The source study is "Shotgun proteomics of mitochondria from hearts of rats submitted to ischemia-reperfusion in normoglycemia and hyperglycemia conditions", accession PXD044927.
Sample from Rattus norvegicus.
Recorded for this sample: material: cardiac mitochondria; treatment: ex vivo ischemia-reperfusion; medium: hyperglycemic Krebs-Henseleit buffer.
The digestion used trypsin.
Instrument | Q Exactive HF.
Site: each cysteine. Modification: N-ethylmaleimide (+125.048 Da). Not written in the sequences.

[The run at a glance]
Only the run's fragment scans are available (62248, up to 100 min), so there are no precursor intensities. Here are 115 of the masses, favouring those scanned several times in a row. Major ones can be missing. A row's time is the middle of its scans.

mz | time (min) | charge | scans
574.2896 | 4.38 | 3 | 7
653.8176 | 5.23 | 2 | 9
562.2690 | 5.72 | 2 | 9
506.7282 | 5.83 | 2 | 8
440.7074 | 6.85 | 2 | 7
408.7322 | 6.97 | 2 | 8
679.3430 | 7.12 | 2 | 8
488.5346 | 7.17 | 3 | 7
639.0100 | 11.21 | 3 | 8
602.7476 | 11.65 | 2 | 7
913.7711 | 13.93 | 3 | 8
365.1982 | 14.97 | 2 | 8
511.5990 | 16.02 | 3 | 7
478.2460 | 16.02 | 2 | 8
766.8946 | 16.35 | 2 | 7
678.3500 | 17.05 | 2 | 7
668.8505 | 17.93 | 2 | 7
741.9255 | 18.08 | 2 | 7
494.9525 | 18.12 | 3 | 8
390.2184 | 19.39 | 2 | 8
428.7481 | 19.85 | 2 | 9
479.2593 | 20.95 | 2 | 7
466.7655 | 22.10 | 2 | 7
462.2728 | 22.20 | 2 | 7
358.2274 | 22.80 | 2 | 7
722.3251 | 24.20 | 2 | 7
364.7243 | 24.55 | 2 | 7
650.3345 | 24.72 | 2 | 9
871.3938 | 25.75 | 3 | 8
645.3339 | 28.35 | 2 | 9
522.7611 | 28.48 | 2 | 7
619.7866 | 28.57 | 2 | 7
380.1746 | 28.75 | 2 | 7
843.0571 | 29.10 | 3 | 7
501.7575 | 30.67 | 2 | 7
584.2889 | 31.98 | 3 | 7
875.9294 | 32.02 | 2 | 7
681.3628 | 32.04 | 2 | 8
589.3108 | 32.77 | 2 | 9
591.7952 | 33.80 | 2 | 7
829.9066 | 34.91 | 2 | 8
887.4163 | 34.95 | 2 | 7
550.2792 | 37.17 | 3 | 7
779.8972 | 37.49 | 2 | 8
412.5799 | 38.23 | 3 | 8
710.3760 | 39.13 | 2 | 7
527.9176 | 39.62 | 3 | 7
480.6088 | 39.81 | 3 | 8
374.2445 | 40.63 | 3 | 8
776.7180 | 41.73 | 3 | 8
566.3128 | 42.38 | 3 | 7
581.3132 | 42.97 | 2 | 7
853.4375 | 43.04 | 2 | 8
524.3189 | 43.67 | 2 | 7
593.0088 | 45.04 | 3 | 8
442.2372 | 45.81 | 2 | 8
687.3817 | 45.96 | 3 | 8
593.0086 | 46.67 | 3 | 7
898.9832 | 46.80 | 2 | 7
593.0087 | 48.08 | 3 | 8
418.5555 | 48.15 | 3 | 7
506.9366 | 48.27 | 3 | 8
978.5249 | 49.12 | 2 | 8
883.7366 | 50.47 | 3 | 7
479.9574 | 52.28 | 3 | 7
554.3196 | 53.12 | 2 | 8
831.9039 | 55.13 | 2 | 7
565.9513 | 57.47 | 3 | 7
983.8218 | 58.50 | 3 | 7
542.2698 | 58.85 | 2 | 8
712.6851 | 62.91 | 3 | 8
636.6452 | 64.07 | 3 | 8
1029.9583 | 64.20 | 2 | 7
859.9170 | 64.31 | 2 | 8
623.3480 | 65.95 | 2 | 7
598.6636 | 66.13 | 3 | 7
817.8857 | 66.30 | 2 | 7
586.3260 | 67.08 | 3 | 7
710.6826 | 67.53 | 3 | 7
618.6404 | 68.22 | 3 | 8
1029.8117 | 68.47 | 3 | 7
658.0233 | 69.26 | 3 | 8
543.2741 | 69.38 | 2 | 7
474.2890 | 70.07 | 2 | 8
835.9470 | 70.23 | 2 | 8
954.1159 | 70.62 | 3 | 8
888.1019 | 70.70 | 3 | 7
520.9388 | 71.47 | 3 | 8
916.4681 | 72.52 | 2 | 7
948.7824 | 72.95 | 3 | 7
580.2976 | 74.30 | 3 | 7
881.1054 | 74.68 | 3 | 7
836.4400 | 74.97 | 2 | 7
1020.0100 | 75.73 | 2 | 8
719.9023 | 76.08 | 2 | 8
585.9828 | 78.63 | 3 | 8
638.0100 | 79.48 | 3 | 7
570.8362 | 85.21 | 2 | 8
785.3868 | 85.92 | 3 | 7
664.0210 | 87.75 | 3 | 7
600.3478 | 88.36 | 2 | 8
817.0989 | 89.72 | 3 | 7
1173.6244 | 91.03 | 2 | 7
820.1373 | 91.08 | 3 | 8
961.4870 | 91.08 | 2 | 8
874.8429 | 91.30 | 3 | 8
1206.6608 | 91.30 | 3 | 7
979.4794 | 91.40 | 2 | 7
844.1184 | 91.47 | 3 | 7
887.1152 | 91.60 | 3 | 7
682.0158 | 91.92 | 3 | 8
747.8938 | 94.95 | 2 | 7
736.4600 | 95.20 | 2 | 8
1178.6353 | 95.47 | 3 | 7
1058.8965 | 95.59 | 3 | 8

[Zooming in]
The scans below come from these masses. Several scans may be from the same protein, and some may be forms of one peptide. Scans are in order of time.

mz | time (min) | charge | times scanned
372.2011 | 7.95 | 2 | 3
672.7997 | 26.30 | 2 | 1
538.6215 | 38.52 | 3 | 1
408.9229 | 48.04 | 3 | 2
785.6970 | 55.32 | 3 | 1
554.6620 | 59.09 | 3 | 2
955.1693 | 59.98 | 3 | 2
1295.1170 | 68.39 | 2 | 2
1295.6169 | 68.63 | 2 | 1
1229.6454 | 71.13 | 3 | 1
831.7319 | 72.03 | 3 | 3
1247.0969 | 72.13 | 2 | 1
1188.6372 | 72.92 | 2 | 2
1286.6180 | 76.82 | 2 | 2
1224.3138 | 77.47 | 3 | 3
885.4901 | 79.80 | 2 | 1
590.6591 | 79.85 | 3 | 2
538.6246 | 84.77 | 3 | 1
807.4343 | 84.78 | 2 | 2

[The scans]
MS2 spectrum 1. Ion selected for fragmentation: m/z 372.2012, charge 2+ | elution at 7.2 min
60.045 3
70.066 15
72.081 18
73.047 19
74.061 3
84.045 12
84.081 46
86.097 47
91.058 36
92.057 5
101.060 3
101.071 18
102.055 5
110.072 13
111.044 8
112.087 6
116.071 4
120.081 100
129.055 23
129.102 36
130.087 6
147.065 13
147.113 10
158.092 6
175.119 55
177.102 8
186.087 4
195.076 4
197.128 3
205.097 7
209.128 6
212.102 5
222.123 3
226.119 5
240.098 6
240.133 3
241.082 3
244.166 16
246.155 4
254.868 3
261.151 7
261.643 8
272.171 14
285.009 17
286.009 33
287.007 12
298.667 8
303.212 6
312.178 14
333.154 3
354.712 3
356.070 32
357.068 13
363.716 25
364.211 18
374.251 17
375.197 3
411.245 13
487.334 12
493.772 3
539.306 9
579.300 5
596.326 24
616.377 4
Proposed peptides: {"FGAVHGR": "weak"}
Source protein: Unconventional myosin-XV (Myo15a, A0A0G2K1F7), if the peptide is right
Peaks accounted for:
y(1) 175.12
y(5) 539.31
y(6) 596.33
y(6)²⁺ 298.67
b(2) 205.10
y(1)-NH3 158.09
y(5)-NH3²⁺ 261.64
y(6)-NH3 579.30
a(2) 177.10
imm. V 72.08
imm. H 110.07
imm. R-NH3 112.09
imm. F 120.08

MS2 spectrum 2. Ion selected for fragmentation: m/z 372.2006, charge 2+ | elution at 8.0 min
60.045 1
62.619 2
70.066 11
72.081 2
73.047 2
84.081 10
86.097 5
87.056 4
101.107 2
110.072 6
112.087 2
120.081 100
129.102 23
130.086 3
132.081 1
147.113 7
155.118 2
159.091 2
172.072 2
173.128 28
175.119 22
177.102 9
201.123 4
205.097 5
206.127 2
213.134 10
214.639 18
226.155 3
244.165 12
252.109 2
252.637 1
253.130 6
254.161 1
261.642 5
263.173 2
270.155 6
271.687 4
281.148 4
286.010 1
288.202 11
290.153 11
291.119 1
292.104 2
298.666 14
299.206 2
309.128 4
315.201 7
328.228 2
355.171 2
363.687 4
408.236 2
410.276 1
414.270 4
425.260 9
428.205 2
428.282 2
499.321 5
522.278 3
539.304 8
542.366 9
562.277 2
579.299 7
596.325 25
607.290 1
Proposed peptides: unknown

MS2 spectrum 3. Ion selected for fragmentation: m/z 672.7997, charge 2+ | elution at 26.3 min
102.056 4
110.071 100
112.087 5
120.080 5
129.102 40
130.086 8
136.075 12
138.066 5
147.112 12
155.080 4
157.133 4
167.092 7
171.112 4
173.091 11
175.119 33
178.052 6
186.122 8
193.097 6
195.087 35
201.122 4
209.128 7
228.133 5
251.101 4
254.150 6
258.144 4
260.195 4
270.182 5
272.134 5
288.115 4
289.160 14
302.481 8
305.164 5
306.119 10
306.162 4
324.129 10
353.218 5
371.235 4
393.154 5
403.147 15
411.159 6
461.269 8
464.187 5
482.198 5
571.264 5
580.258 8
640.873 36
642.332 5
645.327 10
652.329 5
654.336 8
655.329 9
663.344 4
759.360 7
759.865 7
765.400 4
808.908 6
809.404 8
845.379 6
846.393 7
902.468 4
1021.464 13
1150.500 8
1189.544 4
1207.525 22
Proposed peptides: {"HGESAW[Dioxidation]NLENR": "strong"}
Source protein: Phosphoglycerate mutase 1 (Pgam1, P25113)
Peaks accounted for:
y(1) 175.12
y(2) 289.16
y(5) 645.33
y(8) 1021.46
y(9) 1150.50
y(10) 1207.53
b(2) 195.09
b(3) 324.13
b(4) 411.16
b(5) 482.20
y(2)-NH3 272.13
y(6)-H2O 845.38
b(3)-H2O 306.12
b(4)-H2O 393.15
b(5)-H2O 464.19
a(2) 167.09
internal-NL 228.13
internal-ESA 288.12
imm. E 102.06
imm. H 110.07
imm. R-NH3 112.09

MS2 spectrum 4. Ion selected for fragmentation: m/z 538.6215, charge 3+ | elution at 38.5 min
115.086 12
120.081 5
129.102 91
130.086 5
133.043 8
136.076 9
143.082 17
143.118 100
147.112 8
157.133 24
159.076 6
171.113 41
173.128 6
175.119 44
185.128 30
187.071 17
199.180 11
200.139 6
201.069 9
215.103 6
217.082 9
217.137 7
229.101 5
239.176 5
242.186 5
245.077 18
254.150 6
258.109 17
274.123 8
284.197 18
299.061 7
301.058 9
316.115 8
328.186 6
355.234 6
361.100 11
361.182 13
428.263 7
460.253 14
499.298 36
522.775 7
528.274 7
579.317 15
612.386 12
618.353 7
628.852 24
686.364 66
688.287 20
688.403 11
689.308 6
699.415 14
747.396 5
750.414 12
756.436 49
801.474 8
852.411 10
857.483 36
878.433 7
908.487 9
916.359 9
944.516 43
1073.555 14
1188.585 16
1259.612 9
Proposed peptides: {"QLLAGLDQVASDLDR": "weak"}
Source protein: Periplakin (Ppl, A6K4P2), if the peptide is right
Peaks accounted for:
y(1) 175.12
y(11) 1188.59
y(12) 1259.61
b(3) 355.23

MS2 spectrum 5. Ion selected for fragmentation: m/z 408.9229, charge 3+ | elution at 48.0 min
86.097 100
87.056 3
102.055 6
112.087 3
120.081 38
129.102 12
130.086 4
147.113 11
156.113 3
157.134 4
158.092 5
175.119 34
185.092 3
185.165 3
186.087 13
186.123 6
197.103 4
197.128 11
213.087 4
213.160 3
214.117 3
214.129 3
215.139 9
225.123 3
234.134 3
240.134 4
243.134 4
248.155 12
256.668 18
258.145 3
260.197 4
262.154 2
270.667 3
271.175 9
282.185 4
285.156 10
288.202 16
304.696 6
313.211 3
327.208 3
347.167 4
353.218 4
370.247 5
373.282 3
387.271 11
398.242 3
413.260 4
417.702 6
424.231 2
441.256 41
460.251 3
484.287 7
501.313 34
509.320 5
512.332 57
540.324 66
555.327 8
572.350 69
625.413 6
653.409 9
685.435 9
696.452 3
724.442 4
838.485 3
Proposed peptides: {"GRLNVLANVIR": "very strong"}
Source protein: 2-oxoglutarate dehydrogenase complex component E1 (Ogdh, Q5XI78) (or a close relative)
Peaks accounted for:
y(1) 175.12
y(2) 288.20
y(3) 387.27
y(4) 501.31
y(5) 572.35
y(6) 685.44
b(2) 214.13
b(4) 441.26
b(5) 540.32
b(5)²⁺ 270.67
b(6) 653.41
b(7) 724.44
b(8) 838.49
y(1)-NH3 158.09
y(2)-NH3 271.18
y(3)-NH3 370.25
y(4)-NH3 484.29
y(5)-NH3 555.33
b(2)-NH3 197.10
b(4)-NH3 424.23
b(5)-NH3²⁺ 262.15
a(4) 413.26
a(5) 512.33
a(6) 625.41
a(7) 696.45
internal-VL-CO 185.17
internal-AN 186.09
internal-NV-CO 186.12
internal-VL 213.16
internal-NV 214.12
internal-ANV 285.16
internal-NVLA 398.24
imm. L/I 86.10
imm. N 87.06
imm. R-NH3 112.09

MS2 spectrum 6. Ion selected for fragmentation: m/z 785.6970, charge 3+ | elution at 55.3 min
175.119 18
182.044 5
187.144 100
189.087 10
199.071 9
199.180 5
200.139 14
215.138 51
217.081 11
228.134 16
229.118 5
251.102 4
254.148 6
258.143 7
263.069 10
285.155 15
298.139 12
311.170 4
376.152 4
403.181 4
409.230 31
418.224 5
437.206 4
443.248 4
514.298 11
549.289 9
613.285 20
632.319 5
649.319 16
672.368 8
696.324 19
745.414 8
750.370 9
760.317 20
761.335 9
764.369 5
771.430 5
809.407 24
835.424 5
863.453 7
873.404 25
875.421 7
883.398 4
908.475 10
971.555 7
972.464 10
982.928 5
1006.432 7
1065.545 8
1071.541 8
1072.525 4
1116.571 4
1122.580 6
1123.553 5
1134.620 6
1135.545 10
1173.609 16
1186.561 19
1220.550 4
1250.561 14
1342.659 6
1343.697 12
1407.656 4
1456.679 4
Proposed peptides: {"TIIDM[Oxidation]SSANGVDYVIMGM[Dioxidation]PHR": "weak", "TIIDM[Oxidation]SSANGVDYVIM[Dioxidation]GMPHR": "weak"}
Too few site-determining ions to place the modification firmly.
Source protein: 2-oxoglutarate dehydrogenase complex component E1 (Ogdh, Q5XI78)
Peaks accounted for under the best match:
y(1) 175.12
y(3) 409.23
y(6) 760.32
y(7) 873.40
y(7)²⁺ 437.21
y(8) 972.46
y(9) 1135.55
y(10) 1250.56
y(16)²⁺ 883.40
b(2) 215.14
b(4) 443.25
b(12) 1220.55
a(2) 187.14
internal-ID 229.12
internal-DM[Oxidation] 263.07
internal-IDM[Oxidation] 376.15

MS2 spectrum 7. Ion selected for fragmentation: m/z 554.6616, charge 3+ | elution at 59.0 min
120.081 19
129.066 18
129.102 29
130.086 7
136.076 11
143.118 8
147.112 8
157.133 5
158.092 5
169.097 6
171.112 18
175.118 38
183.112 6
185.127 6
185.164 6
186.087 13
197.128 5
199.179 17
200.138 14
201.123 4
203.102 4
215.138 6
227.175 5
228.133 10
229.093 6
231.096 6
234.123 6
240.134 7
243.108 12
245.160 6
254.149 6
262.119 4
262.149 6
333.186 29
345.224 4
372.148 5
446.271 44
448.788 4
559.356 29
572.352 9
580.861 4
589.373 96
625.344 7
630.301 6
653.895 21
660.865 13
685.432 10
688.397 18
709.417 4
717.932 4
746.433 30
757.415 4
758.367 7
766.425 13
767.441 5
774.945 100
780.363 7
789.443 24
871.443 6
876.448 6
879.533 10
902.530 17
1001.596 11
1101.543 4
Proposed peptides: {"IGGQEPALPLREIIR": "very strong"}
Source protein: 2-oxoglutarate dehydrogenase complex component E1 (Ogdh, Q5XI78)
Peaks accounted for:
y(1) 175.12
y(7)²⁺ 448.79
y(10)²⁺ 589.37
y(11)²⁺ 653.90
y(13)²⁺ 746.43
y(14)²⁺ 774.95
b(2) 171.11
b(3) 228.13
y(1)-NH3 158.09
y(7)-NH3 879.53
y(10)-NH3²⁺ 580.86
y(14)-NH3²⁺ 766.43
a(2) 143.12
a(3) 200.14
internal-AL-CO 157.13
internal-PA 169.10
internal-AL 185.13
internal-GQ 186.09
internal-II-CO 199.18
internal-II 227.18
internal-GGQ 243.11
internal-GGQE 372.15

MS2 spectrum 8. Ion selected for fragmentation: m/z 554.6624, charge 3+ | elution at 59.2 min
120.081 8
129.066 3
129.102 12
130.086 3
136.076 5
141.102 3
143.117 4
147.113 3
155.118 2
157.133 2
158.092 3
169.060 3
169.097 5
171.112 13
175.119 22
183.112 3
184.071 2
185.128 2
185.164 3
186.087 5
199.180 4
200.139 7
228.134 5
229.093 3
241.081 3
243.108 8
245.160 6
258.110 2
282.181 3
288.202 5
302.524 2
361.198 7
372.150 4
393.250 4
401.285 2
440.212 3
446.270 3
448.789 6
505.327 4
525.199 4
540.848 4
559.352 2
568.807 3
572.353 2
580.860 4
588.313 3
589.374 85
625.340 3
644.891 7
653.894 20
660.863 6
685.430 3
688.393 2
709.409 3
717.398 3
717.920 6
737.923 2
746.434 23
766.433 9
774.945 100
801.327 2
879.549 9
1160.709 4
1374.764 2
Same precursor as scan 7 and at about the same time. The peaks in common include scan 7's b(2), b(3), y(1), y(7)²⁺, y(10)²⁺, y(11)²⁺, y(13)²⁺ and y(14)²⁺.
Proposed peptides: {"IGGQEPALPLREIIR": "very strong"}
Source protein: 2-oxoglutarate dehydrogenase complex component E1 (Ogdh, Q5XI78)
Peaks accounted for:
y(1) 175.12
y(2) 288.20
y(3) 401.29
y(7)²⁺ 448.79
y(8)²⁺ 505.33
y(9)²⁺ 540.85
y(10)²⁺ 589.37
y(11)²⁺ 653.89
y(12)²⁺ 717.92
y(13)²⁺ 746.43
y(14)²⁺ 774.95
b(2) 171.11
b(3) 228.13
b(13) 1374.76
y(1)-NH3 158.09
y(10)-NH3 1160.71
y(10)-NH3²⁺ 580.86
y(11)-H2O²⁺ 644.89
y(12)-NH3²⁺ 709.41
y(13)-NH3²⁺ 737.92
y(14)-NH3²⁺ 766.43
a(2) 143.12
a(3) 200.14
internal-PA-CO 141.10
internal-AL-CO 157.13
internal-PA 169.10
internal-AL 185.13
internal-GQ 186.09
internal-GGQ 243.11
internal-QE 258.11
internal-PAL 282.18
internal-GGQE 372.15

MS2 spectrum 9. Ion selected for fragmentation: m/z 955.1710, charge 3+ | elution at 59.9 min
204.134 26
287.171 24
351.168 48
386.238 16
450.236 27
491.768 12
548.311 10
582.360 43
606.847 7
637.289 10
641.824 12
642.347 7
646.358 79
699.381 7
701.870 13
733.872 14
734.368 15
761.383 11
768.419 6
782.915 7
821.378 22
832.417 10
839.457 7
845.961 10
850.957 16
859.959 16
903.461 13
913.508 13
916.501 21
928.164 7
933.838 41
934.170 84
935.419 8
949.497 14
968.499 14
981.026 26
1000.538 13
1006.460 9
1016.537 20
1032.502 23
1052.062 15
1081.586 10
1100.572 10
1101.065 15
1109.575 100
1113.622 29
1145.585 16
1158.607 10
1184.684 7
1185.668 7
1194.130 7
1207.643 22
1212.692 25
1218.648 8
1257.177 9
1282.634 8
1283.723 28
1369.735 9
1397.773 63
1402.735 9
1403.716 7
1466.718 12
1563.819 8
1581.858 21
Proposed peptides: {"VTDRNITLSLVANPSHLEAADPVVM[Oxidation]GK": "very strong"}
Source protein: 2-oxoglutarate dehydrogenase complex component E1 (Ogdh, Q5XI78)
Peaks accounted for:
y(2) 204.13
y(3) 351.17
y(4) 450.24
y(6) 646.36
y(7) 761.38
y(8) 832.42
y(9) 903.46
y(10) 1032.50
y(11) 1145.59
y(12) 1282.63
y(12)²⁺ 641.82
y(14) 1466.72
y(14)²⁺ 733.87
b(6) 699.38
b(8) 913.51
b(9) 1000.54
b(10) 1113.62
b(11) 1212.69
b(11)²⁺ 606.85
b(12) 1283.72
b(13) 1397.77
b(15) 1581.86
b(16)²⁺ 859.96
b(17)²⁺ 916.50
b(18)²⁺ 981.03
b(19)²⁺ 1016.54
b(20)²⁺ 1052.06
b(21)²⁺ 1109.58
b(23)²⁺ 1207.64
b(24)²⁺ 1257.18
y(3)-CH4SO 287.17
y(4)-CH4SO 386.24
y(6)-CH4SO 582.36
y(8)-CH4SO 768.42
y(9)-CH4SO 839.46
y(10)-CH4SO 968.50
y(11)-CH4SO 1081.59
y(12)-CH4SO 1218.65
y(14)-CH4SO 1402.74
y(14)-CH4SO²⁺ 701.87
b(9)-H2O²⁺ 491.77
b(10)-H2O²⁺ 548.31
b(15)-NH3²⁺ 782.92
b(16)-H2O²⁺ 850.96
b(21)-H2O²⁺ 1100.57
b(21)-NH3²⁺ 1101.07
prec-CH4SO³⁺ 933.84
prec-NH3³⁺ 949.50
y(14)²⁺ 13C 734.37
prec-CH4SO³⁺ 13C 934.17

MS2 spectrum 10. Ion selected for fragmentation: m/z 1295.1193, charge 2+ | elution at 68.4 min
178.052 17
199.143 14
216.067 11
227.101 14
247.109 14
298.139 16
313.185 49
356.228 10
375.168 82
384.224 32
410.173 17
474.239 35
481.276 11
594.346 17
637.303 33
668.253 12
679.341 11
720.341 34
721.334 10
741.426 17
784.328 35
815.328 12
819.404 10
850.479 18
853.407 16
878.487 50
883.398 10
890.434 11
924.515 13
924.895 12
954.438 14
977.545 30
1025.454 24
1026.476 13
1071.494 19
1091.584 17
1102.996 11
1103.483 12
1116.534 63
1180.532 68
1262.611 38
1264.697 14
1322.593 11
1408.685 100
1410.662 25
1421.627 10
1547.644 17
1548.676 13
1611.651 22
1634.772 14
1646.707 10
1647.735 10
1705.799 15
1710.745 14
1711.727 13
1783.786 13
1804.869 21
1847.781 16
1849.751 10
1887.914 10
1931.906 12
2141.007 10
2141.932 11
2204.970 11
Proposed peptides: {"VVNAPIFHVNSDDPEAVM[Oxidation]YVCK with an M+1 precursor": "very strong"}
Source protein: 2-oxoglutarate dehydrogenase complex component E1 (Ogdh, Q5XI78)
Peaks accounted for:
y(2) 375.17
y(3) 474.24
y(4) 637.30
y(5) 784.33
y(6) 883.40
y(7) 954.44
y(9) 1180.53
y(13) 1611.65
y(14) 1710.75
y(15) 1847.78
y(18) 2204.97
y(18)²⁺ 1103.00
b(2) 199.14
b(3) 313.19
b(4) 384.22
b(5) 481.28
b(6) 594.35
b(7) 741.43
b(8) 878.49
b(9) 977.55
b(10) 1091.58
b(13) 1408.69
b(15) 1634.77
b(16) 1705.80
b(16)²⁺ 853.41
b(17) 1804.87
y(6)-CH4SO 819.40
y(7)-CH4SO 890.43
y(9)-CH4SO 1116.53
y(15)-CH4SO 1783.79
b(18)-CH4SO 1887.91
a(4) 356.23
prec-CH4SO²⁺ 1262.61
internal-PE 227.10
internal-VM[Oxidation] 247.11
internal-PEA 298.14
internal-VM[Oxidation]Y 410.17

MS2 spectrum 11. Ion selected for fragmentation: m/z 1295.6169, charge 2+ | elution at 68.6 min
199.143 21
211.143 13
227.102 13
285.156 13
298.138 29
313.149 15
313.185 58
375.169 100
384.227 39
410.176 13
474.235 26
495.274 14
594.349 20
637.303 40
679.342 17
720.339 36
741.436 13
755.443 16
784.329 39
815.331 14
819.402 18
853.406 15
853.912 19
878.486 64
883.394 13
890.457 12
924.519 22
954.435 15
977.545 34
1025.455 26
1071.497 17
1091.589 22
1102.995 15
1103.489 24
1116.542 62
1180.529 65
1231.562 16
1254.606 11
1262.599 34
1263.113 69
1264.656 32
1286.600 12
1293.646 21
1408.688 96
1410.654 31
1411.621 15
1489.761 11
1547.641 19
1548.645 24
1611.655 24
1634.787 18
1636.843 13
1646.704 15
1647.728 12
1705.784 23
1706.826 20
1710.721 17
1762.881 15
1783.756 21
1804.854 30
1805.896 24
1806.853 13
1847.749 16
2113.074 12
Proposed peptides: {"VVNAPIFHVNSDDPEAVM[Oxidation]YVCK with an M+2 precursor": "very strong"}
Source protein: 2-oxoglutarate dehydrogenase complex component E1 (Ogdh, Q5XI78)
Peaks accounted for:
y(2) 375.17
y(3) 474.24
y(4) 637.30
y(5) 784.33
y(6) 883.39
y(7) 954.44
y(9) 1180.53
y(13) 1611.66
y(14) 1710.72
y(15) 1847.75
y(18)²⁺ 1103.00
b(2) 199.14
b(3) 313.19
b(4) 384.23
b(6) 594.35
b(7) 741.44
b(8) 878.49
b(9) 977.55
b(10) 1091.59
b(12) 1293.65
b(13) 1408.69
b(15) 1634.79
b(16) 1705.78
b(16)²⁺ 853.41
b(17) 1804.85
y(6)-CH4SO 819.40
y(10)-CH4SO 1231.56
prec-CH4SO²⁺ 1262.60
internal-PI 211.14
internal-PE 227.10
internal-VNA 285.16
internal-PEA 298.14
b(16)²⁺ 13C 853.91
y(18)²⁺ 13C 1103.49

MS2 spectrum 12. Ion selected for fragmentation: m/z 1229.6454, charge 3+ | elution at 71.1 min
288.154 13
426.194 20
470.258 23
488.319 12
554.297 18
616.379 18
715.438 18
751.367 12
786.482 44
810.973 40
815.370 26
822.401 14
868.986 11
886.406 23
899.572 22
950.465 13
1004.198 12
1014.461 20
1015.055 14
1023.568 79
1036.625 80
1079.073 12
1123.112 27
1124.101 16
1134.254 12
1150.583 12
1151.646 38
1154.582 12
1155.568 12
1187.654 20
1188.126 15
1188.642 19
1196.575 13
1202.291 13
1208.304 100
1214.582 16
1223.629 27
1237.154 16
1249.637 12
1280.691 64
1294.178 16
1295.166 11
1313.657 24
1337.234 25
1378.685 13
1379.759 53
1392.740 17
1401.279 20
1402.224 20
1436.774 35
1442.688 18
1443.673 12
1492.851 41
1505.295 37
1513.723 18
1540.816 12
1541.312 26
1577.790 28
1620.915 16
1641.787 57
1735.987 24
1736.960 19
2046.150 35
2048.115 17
Proposed peptides: {"SSLATM[Oxidation]AHAQSLVEAQPNVDKLVEDHLAVQSLIR": "very strong"}
Source protein: 2-oxoglutarate dehydrogenase complex component E1 (Ogdh, Q5XI78)
Peaks accounted for:
y(4) 488.32
y(5) 616.38
y(6) 715.44
y(7) 786.48
y(8) 899.57
y(9) 1036.63
y(10) 1151.65
y(11) 1280.69
y(12) 1379.76
y(13) 1492.85
y(14) 1620.92
y(14)²⁺ 810.97
y(15) 1735.99
y(18) 2046.15
y(18)²⁺ 1023.57
y(20)²⁺ 1123.11
y(21)²⁺ 1187.65
y(22)²⁺ 1237.15
y(24)²⁺ 1337.23
y(25)²⁺ 1401.28
y(26)²⁺ 1436.77
y(27)²⁺ 1505.30
y(28)²⁺ 1540.82
b(3) 288.15
b(8) 815.37
b(9) 886.41
b(10) 1014.46
b(12) 1214.58
b(13) 1313.66
b(14) 1442.69
b(15) 1513.72
b(16) 1641.79
b(22)²⁺ 1154.58
y(18)-NH3²⁺ 1015.06
y(19)-NH3²⁺ 1079.07
y(25)-NH3²⁺ 1392.74
b(8)-CH4SO 751.37
b(10)-CH4SO 950.47
b(12)-CH4SO 1150.58
b(12)-H2O 1196.58
b(14)-CH4SO 1378.69
b(16)-CH4SO 1577.79
prec-CH4SO³⁺ 1208.30
prec-H2O³⁺ 1223.63
internal-EAQP 426.19
y(28)²⁺ 13C 1541.31

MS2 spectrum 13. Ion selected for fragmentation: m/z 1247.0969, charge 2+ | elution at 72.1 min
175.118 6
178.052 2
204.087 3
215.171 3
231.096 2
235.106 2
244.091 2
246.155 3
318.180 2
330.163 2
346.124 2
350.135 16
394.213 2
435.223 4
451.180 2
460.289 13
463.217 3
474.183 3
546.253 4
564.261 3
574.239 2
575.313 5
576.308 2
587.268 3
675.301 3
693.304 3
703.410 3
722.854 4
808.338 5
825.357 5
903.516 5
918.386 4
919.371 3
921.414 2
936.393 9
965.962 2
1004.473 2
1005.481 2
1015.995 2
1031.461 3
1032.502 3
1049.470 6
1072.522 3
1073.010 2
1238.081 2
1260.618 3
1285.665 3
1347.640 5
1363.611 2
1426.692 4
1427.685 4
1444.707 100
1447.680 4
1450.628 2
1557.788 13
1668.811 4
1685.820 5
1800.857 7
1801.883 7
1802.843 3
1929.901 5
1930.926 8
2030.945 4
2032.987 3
Proposed peptides: {"YADLTEDQLPSCESLKDTIAR": "very strong"}
Source protein: Phosphoglycerate mutase 1 (Pgam1, P25113)
Peaks accounted for:
y(1) 175.12
y(2) 246.16
y(4) 460.29
y(5) 575.31
y(6) 703.41
y(8) 903.52
y(10) 1260.62
y(11) 1347.64
y(12) 1444.71
y(12)²⁺ 722.85
y(13) 1557.79
y(14) 1685.82
y(15) 1800.86
y(16) 1929.90
y(17) 2030.95
y(17)²⁺ 1016.00
y(18)²⁺ 1072.52
b(2) 235.11
b(3) 350.14
b(4) 463.22
b(5) 564.26
b(6) 693.30
b(7) 808.34
b(8) 936.39
b(9) 1049.47
y(12)-H2O 1426.69
y(12)-NH3 1427.69
y(14)-NH3 1668.81
b(5)-H2O 546.25
b(6)-H2O 675.30
b(8)-H2O 918.39
b(8)-NH3 919.37
b(9)-H2O 1031.46
a(4) 435.22
prec-H2O²⁺ 1238.08
internal-TE 231.10
internal-DQ 244.09
internal-DLT 330.16
internal-TED 346.12
internal-TEDQ 474.18

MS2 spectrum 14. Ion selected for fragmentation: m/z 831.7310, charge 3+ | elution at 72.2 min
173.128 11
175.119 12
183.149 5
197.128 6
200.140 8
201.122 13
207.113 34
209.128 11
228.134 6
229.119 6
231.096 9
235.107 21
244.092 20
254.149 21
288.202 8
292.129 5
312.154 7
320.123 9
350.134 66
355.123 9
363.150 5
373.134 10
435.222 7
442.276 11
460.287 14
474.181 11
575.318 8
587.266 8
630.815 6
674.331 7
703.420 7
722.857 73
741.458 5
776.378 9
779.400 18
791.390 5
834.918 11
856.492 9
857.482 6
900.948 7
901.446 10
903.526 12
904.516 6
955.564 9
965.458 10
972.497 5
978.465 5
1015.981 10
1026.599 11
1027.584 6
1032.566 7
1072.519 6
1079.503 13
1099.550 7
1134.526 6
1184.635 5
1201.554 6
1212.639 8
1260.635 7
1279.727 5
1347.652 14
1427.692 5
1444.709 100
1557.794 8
Same neutral mass as scan 13, in a different charge state and at about the same time. Recurring here: scan 13's y(8), y(10), y(11), y(12), y(12)²⁺, y(13), y(17)²⁺ and y(18)²⁺.
Proposed peptides: {"YADLTEDQLPSCESLKDTIAR": "very strong"}
Source protein: Phosphoglycerate mutase 1 (Pgam1, P25113)
Peaks accounted for:
y(1) 175.12
y(4) 460.29
y(5) 575.32
y(8) 903.53
y(9) 1032.57
y(10) 1260.64
y(10)²⁺ 630.82
y(11) 1347.65
y(11)²⁺ 674.33
y(12) 1444.71
y(12)²⁺ 722.86
y(13) 1557.79
y(13)²⁺ 779.40
y(15)²⁺ 900.95
y(16)²⁺ 965.46
y(17)²⁺ 1015.98
y(18)²⁺ 1072.52
b(2) 235.11
b(3) 350.13
y(4)-H2O 442.28
y(12)-NH3 1427.69
y(14)-NH3²⁺ 834.92
a(2) 207.11
internal-SL-CO 173.13
internal-SL 201.12
internal-DL 229.12
internal-TE 231.10
internal-DQ 244.09
internal-EDQ-H2O 355.12
internal-EDQ 373.13
internal-TEDQ 474.18
y(15)²⁺ 13C 901.45

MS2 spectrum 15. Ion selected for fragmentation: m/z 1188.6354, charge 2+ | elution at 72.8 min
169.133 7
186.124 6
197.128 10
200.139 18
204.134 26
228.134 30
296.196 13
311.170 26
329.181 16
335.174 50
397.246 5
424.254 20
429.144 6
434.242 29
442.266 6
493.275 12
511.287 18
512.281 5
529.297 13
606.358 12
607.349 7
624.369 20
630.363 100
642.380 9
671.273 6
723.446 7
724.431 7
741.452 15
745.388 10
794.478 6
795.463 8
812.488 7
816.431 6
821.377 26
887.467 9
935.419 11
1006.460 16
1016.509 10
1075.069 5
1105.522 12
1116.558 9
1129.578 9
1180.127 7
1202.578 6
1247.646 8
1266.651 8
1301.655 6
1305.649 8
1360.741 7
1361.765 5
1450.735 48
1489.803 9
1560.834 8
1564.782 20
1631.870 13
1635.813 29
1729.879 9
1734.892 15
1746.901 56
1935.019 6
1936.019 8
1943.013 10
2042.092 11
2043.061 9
Proposed peptides: {"NITLSLVANPSHLEAADPVVMGK": "very strong"}
Source protein: 2-oxoglutarate dehydrogenase complex component E1 (Ogdh, Q5XI78)
Peaks accounted for:
y(2) 204.13
y(3) 335.17
y(4) 434.24
y(6) 630.36
y(7) 745.39
y(8) 816.43
y(9) 887.47
y(10) 1016.51
y(11) 1129.58
y(12) 1266.65
y(14) 1450.74
y(15) 1564.78
y(16) 1635.81
y(17) 1734.89
y(19) 1935.02
y(21)²⁺ 1075.07
b(2) 228.13
b(3) 329.18
b(4) 442.27
b(5) 529.30
b(6) 642.38
b(7) 741.45
b(8) 812.49
b(13) 1360.74
b(14) 1489.80
b(15) 1560.83
b(16) 1631.87
b(17) 1746.90
b(19) 1943.01
b(20) 2042.09
y(2)-H2O 186.12
b(3)-H2O 311.17
b(4)-H2O 424.25
b(5)-H2O 511.29
b(6)-H2O 624.37
b(7)-H2O 723.45
b(7)-NH3 724.43
b(8)-H2O 794.48
b(8)-NH3 795.46
b(17)-NH3 1729.88
a(2) 200.14
prec-NH3²⁺ 1180.13
internal-PV-CO 169.13
internal-PV 197.13
internal-PVV 296.20
y(19) 13C 1936.02

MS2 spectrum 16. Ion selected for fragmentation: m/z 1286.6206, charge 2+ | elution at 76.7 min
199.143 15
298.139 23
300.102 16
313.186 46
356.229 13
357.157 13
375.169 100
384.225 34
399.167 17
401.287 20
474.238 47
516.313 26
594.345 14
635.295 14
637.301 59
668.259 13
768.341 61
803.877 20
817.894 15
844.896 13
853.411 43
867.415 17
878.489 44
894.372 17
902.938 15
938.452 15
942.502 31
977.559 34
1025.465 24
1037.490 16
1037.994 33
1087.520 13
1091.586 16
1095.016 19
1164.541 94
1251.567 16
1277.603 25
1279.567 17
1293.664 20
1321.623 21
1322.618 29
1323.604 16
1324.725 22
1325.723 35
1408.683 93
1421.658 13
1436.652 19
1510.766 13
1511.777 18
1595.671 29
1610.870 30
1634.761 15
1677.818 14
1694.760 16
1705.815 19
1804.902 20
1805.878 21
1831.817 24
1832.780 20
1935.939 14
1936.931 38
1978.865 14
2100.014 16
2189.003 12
Proposed peptides: {"VVNAPIFHVNSDDPEAVMYVCK": "very strong"}
Source protein: 2-oxoglutarate dehydrogenase complex component E1 (Ogdh, Q5XI78)
Peaks accounted for:
y(2) 375.17
y(3) 474.24
y(4) 637.30
y(5) 768.34
y(6) 867.42
y(7) 938.45
y(9) 1164.54
y(10) 1279.57
y(13) 1595.67
y(15) 1831.82
y(16) 1978.87
y(18) 2189.00
y(18)²⁺ 1095.02
b(2) 199.14
b(3) 313.19
b(4) 384.23
b(8) 878.49
b(9) 977.56
b(12) 1293.66
b(13) 1408.68
b(15)²⁺ 817.89
b(16) 1705.82
b(16)²⁺ 853.41
b(17) 1804.90
b(17)²⁺ 902.94
b(18) 1935.94
y(2)-H2O 357.16
b(16)-NH3²⁺ 844.90
a(4) 356.23
a(16) 1677.82
prec-H2O²⁺ 1277.60
internal-PEA 298.14

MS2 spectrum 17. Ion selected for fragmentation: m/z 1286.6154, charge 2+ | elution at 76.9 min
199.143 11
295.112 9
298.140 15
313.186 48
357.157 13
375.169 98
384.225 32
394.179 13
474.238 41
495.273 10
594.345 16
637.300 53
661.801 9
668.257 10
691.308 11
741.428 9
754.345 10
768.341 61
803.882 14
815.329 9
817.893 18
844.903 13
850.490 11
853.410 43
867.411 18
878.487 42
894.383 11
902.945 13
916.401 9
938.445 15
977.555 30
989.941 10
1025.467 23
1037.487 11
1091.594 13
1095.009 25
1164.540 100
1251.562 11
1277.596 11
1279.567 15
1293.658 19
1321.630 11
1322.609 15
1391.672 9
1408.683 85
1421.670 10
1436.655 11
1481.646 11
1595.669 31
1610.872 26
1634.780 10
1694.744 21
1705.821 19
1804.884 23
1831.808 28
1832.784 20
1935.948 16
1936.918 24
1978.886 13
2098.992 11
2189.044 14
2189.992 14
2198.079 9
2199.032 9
The same precursor as scan 16 and at about the same time. Shared peaks include that scan's y(6), y(7), y(9), y(10), y(13), y(15), y(16) and y(18)²⁺.
Proposed peptides: {"VVNAPIFHVNSDDPEAVMYVCK": "very strong"}
Source protein: 2-oxoglutarate dehydrogenase complex component E1 (Ogdh, Q5XI78)
Peaks accounted for:
y(2) 375.17
y(3) 474.24
y(4) 637.30
y(5) 768.34
y(6) 867.41
y(7) 938.45
y(9) 1164.54
y(10) 1279.57
y(13) 1595.67
y(14) 1694.74
y(15) 1831.81
y(15)²⁺ 916.40
y(16) 1978.89
y(16)²⁺ 989.94
y(18)²⁺ 1095.01
b(2) 199.14
b(3) 313.19
b(4) 384.23
b(7) 741.43
b(8) 878.49
b(9) 977.56
b(10) 1091.59
b(12) 1293.66
b(13) 1408.68
b(15) 1634.78
b(15)²⁺ 817.89
b(16) 1705.82
b(16)²⁺ 853.41
b(17) 1804.88
b(17)²⁺ 902.95
b(19) 2098.99
b(20) 2198.08
y(2)-H2O 357.16
b(13)-NH3 1391.67
b(16)-NH3²⁺ 844.90
a(8) 850.49
prec-H2O²⁺ 1277.60
internal-MY 295.11
internal-PEA 298.14
internal-VMY 394.18
internal-PIFH 495.27
internal-PEAVMY 691.31

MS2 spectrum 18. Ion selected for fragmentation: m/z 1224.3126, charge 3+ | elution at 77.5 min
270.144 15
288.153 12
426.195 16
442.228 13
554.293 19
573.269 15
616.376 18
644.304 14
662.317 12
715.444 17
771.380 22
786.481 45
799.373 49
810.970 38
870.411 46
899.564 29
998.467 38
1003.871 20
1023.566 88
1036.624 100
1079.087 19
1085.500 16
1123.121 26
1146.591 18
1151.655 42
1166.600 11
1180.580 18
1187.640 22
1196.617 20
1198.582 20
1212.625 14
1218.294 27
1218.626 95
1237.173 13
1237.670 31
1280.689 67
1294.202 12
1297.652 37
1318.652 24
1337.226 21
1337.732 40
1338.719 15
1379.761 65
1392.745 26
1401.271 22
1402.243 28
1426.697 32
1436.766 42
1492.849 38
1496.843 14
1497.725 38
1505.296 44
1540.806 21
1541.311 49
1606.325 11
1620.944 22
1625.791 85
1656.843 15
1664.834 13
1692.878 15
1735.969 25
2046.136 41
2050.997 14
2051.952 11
Against scan 12, this peptide measures about 16.00 Da lighter. Recurring here: that scan's y(20)²⁺, y(21)²⁺, y(22)²⁺, y(24)²⁺, y(25)²⁺, y(26)²⁺, y(27)²⁺ and y(28)²⁺. Moved by the same mass: that scan's b(8) to 799.37, b(9) to 870.41, b(10) to 998.47, b(12) to 1198.58, b(13) to 1297.65.
Proposed peptides: {"SSLATMAHAQSLVEAQPNVDKLVEDHLAVQSLIR": "very strong"}
Source protein: 2-oxoglutarate dehydrogenase complex component E1 (Ogdh, Q5XI78)
Peaks accounted for:
y(5) 616.38
y(6) 715.44
y(7) 786.48
y(8) 899.56
y(9) 1036.62
y(10) 1151.66
y(11) 1280.69
y(12) 1379.76
y(13) 1492.85
y(14) 1620.94
y(14)²⁺ 810.97
y(15) 1735.97
y(18) 2046.14
y(18)²⁺ 1023.57
y(20)²⁺ 1123.12
y(21)²⁺ 1187.64
y(22)²⁺ 1237.17
y(24)²⁺ 1337.23
y(25)²⁺ 1401.27
y(26)²⁺ 1436.77
y(27)²⁺ 1505.30
y(28)²⁺ 1540.81
y(29)²⁺ 1606.33
y(30)²⁺ 1656.84
b(3) 288.15
b(7) 662.32
b(8) 799.37
b(9) 870.41
b(10) 998.47
b(11) 1085.50
b(12) 1198.58
b(13) 1297.65
b(14) 1426.70
b(15) 1497.73
b(16) 1625.79
b(20) 2051.00
b(22)²⁺ 1146.59
y(19)-NH3²⁺ 1079.09
y(25)-NH3²⁺ 1392.75
b(3)-H2O 270.14
b(5)-H2O 442.23
b(6)-H2O 573.27
b(7)-H2O 644.30
b(12)-H2O 1180.58
a(8) 771.38
prec-H2O³⁺ 1218.29
prec-NH3³⁺ 1218.63
internal-EAQP 426.20
internal-PNVDK 554.29
y(22)²⁺ 13C 1237.67
y(24)²⁺ 13C 1337.73
y(28)²⁺ 13C 1541.31

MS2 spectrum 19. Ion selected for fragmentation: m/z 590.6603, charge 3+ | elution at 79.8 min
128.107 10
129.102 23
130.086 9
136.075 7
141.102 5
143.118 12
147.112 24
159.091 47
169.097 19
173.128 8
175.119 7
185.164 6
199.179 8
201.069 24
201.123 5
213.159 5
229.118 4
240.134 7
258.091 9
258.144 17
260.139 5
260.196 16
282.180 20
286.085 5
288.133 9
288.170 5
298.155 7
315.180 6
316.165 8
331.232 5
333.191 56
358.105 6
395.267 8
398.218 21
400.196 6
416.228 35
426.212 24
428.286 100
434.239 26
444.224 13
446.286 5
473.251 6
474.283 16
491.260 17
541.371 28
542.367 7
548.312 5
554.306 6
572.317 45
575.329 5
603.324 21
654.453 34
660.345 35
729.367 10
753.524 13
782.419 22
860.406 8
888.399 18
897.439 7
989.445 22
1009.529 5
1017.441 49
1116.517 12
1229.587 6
Proposed peptides: {"RFGLEGCEVLIPALK": "very strong"}
Source protein: 2-oxoglutarate dehydrogenase complex component E1 (Ogdh, Q5XI78)
Peaks accounted for:
y(1) 147.11
y(2) 260.20
y(3) 331.23
y(4) 428.29
y(5) 541.37
y(6) 654.45
y(7) 753.52
b(4) 474.28
b(5) 603.32
b(6) 660.35
b(7) 888.40
b(8) 1017.44
b(9) 1116.52
b(10) 1229.59
y(1)-H2O 129.10
y(1)-NH3 130.09
a(4) 446.29
a(5) 575.33
a(7) 860.41
a(8) 989.45
internal-IPA 282.18
internal-LIPA 395.27

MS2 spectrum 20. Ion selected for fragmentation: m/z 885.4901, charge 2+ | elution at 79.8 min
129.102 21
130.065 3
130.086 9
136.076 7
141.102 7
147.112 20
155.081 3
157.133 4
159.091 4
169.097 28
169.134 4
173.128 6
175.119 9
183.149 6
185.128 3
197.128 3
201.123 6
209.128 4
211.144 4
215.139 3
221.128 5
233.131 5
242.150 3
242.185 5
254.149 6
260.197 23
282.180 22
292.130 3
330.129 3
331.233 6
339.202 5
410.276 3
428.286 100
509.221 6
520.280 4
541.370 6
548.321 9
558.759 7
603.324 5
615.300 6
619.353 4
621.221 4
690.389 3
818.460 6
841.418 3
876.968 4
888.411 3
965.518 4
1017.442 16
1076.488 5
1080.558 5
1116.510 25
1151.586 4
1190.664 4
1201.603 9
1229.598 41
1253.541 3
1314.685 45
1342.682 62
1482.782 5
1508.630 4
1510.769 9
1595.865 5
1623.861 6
The same neutral mass as scan 19, at another charge and at about the same time. Shared peaks include that scan's b(8), b(9), b(10), y(1), y(2), y(3), y(4) and y(5).
Proposed peptides: {"RFGLEGCEVLIPALK": "strong"}
Source protein: 2-oxoglutarate dehydrogenase complex component E1 (Ogdh, Q5XI78)
Peaks accounted for:
y(1) 147.11
y(2) 260.20
y(3) 331.23
y(4) 428.29
y(5) 541.37
b(5) 603.32
b(7) 888.41
b(8) 1017.44
b(8)²⁺ 509.22
b(9) 1116.51
b(9)²⁺ 558.76
b(10) 1229.60
b(10)²⁺ 615.30
b(11) 1342.68
b(13) 1510.77
b(14) 1623.86
y(1)-H2O 129.10
y(1)-NH3 130.09
y(2)-H2O 242.19
y(4)-H2O 410.28
a(10) 1201.60
a(11) 1314.69
a(13) 1482.78
a(14) 1595.87
prec-NH3²⁺ 876.97
internal-PA-CO 141.10
internal-AL-CO 157.13
internal-PA 169.10
internal-IP-CO 183.15
internal-AL 185.13
internal-IP 211.14
internal-IPA 282.18

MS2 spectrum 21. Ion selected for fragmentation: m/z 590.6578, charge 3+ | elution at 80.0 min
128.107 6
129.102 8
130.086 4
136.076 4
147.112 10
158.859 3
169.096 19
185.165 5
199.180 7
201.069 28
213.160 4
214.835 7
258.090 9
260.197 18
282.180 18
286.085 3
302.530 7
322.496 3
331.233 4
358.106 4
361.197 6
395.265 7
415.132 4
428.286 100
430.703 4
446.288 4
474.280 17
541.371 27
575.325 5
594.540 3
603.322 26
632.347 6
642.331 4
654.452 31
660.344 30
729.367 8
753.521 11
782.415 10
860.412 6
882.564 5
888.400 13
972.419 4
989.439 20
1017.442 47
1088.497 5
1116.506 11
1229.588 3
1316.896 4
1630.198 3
Same precursor as scan 19 and at about the same time. The peaks in common include that scan's b(10), y(1), y(2), y(3), y(4), y(5), y(6) and y(7).
Proposed peptides: {"RFGLEGCEVLIPALK": "very strong"}
Source protein: 2-oxoglutarate dehydrogenase complex component E1 (Ogdh, Q5XI78)
Peaks accounted for:
y(1) 147.11
y(2) 260.20
y(3) 331.23
y(4) 428.29
y(5) 541.37
y(6) 654.45
y(7) 753.52
y(8) 882.56
b(3) 361.20
b(4) 474.28
b(5) 603.32
b(6) 660.34
b(7) 888.40
b(8) 1017.44
b(9) 1116.51
b(10) 1229.59
y(1)-H2O 129.10
y(1)-NH3 130.09
b(6)-H2O 642.33
a(4) 446.29
a(5) 575.33
a(6) 632.35
internal-PA 169.10
internal-VL-CO 185.17
internal-VL 213.16
internal-GC-CO 258.09
internal-IPA 282.18
internal-GC 286.09
internal-CE 358.11
internal-LIPA 395.27

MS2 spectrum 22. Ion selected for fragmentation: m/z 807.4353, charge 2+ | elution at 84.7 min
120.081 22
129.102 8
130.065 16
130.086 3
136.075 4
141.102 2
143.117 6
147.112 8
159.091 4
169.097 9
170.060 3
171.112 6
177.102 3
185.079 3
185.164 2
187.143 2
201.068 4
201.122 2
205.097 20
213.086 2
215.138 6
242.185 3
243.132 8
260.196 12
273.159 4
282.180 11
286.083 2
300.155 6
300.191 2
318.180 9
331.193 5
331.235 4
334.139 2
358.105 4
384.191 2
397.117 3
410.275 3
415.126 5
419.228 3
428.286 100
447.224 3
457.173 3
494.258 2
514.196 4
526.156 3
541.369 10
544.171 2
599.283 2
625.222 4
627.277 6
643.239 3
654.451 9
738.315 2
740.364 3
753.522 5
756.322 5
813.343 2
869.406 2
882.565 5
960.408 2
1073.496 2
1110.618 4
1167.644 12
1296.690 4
Against scan 21, this peptide measures about 156.10 Da lighter. The peaks in common include that scan's y(1), y(2), y(3), y(4), y(5), y(6), y(7) and y(8). Shifted by that mass: that scan's b(3) to 205.10 (b(2) here), b(4) to 318.18 (b(3) here), b(5) to 447.22 (b(4) here), b(9) to 960.41 (b(8) here), b(10) to 1073.50 (b(9) here).
Proposed peptides: {"FGLEGCEVLIPALK": "very strong"}
Source protein: 2-oxoglutarate dehydrogenase complex component E1 (Ogdh, Q5XI78)
Peaks accounted for:
y(1) 147.11
y(2) 260.20
y(3) 331.24
y(4) 428.29
y(5) 541.37
y(6) 654.45
y(7) 753.52
y(8) 882.57
y(9) 1110.62
y(10) 1167.64
y(11) 1296.69
b(2) 205.10
b(3) 318.18
b(4) 447.22
b(8) 960.41
b(9) 1073.50
y(1)-H2O 129.10
y(1)-NH3 130.09
y(2)-H2O 242.19
y(4)-H2O 410.28
a(2) 177.10
a(4) 419.23
internal-PA-CO 141.10
internal-GL-CO 143.12
internal-PA 169.10
internal-GL 171.11
internal-LE-CO 215.14
internal-LE 243.13
internal-IPA 282.18
internal-GC 286.08
internal-GLE 300.16
internal-CE 358.11
internal-EGC-H2O 397.12
internal-EGC 415.13
internal-CEV 457.17
internal-GCEV 514.20
internal-EGCE 544.17
imm. F 120.08

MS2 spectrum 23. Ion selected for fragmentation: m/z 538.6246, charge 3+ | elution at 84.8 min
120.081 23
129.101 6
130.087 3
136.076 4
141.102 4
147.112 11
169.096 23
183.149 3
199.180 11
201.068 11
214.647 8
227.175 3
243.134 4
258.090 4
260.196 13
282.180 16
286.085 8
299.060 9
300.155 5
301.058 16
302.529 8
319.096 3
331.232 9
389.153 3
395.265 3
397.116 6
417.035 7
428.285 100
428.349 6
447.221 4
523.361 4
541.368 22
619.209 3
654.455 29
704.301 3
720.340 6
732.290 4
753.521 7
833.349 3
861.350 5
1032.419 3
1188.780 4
Same neutral mass as scan 22, in a different charge state and at about the same time. Shared peaks include scan 22's b(4), y(1), y(2), y(3), y(4), y(5), y(6) and y(7).
Proposed peptides: {"FGLEGCEVLIPALK": "very strong"}
Source protein: 2-oxoglutarate dehydrogenase complex component E1 (Ogdh, Q5XI78)
Peaks accounted for:
y(1) 147.11
y(2) 260.20
y(3) 331.23
y(4) 428.29
y(4)²⁺ 214.65
y(5) 541.37
y(6) 654.46
y(7) 753.52
b(4) 447.22
b(6) 732.29
b(7) 861.35
y(1)-H2O 129.10
y(1)-NH3 130.09
a(6) 704.30
a(7) 833.35
internal-PA-CO 141.10
internal-PA 169.10
internal-LI-CO 199.18
internal-LI 227.18
internal-LE 243.13
internal-GC-CO 258.09
internal-IPA 282.18
internal-GC 286.09
internal-GLE 300.16
internal-LIPA 395.27
imm. F 120.08

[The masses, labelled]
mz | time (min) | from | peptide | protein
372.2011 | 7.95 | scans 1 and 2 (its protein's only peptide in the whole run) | FGAVHGR (only a guess) | Myo15a, if the peptide is right (rests on one peptide)
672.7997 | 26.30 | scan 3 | HGESAW[Dioxidation]NLENR | Pgam1
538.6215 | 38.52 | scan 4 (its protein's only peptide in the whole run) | QLLAGLDQVASDLDR (uncertain) | Ppl, if the peptide is right (rests on one peptide)
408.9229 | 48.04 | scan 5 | GRLNVLANVIR | Ogdh (or a close relative)
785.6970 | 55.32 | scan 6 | TIIDM[Oxidation]SSANGVDYVIMGM[Dioxidation]PHR (site uncertain) | Ogdh
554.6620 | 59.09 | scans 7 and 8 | IGGQEPALPLREIIR | Ogdh
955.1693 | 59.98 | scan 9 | VTDRNITLSLVANPSHLEAADPVVM[Oxidation]GK | Ogdh
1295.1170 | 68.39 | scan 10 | VVNAPIFHVNSDDPEAVM[Oxidation]YVCK with an M+1 precursor | Ogdh
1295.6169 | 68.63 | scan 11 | VVNAPIFHVNSDDPEAVM[Oxidation]YVCK with an M+2 precursor | Ogdh
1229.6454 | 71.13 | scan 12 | SSLATM[Oxidation]AHAQSLVEAQPNVDKLVEDHLAVQSLIR | Ogdh
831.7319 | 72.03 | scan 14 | YADLTEDQLPSCESLKDTIAR | Pgam1
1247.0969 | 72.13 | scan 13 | YADLTEDQLPSCESLKDTIAR | Pgam1
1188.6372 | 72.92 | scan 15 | NITLSLVANPSHLEAADPVVMGK | Ogdh
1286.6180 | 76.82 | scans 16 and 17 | VVNAPIFHVNSDDPEAVMYVCK | Ogdh
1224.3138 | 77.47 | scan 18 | SSLATMAHAQSLVEAQPNVDKLVEDHLAVQSLIR | Ogdh
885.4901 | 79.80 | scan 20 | RFGLEGCEVLIPALK | Ogdh
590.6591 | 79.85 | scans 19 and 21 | RFGLEGCEVLIPALK | Ogdh
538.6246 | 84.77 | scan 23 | FGLEGCEVLIPALK | Ogdh
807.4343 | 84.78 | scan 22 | FGLEGCEVLIPALK | Ogdh

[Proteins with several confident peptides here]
- Scans 3, 13 and 14: 2 peptides of Phosphoglycerate mutase 1 (Pgam1, P25113). These scans cover residues 11-21 and 142-162 of its 254 residues.
- Scans 5, 6, 7, 8, 9, 10, 11, 12, 15, 16, 17, 18, 19, 20, 21, 22 and 23: 9 peptides of 2-oxoglutarate dehydrogenase complex component E1 (Ogdh, Q5XI78). These scans cover residues 102-135, 194-208, 277-323, 361-387 and 467-488 of its 1023 residues. 1 of the peptides could also come from a close relative.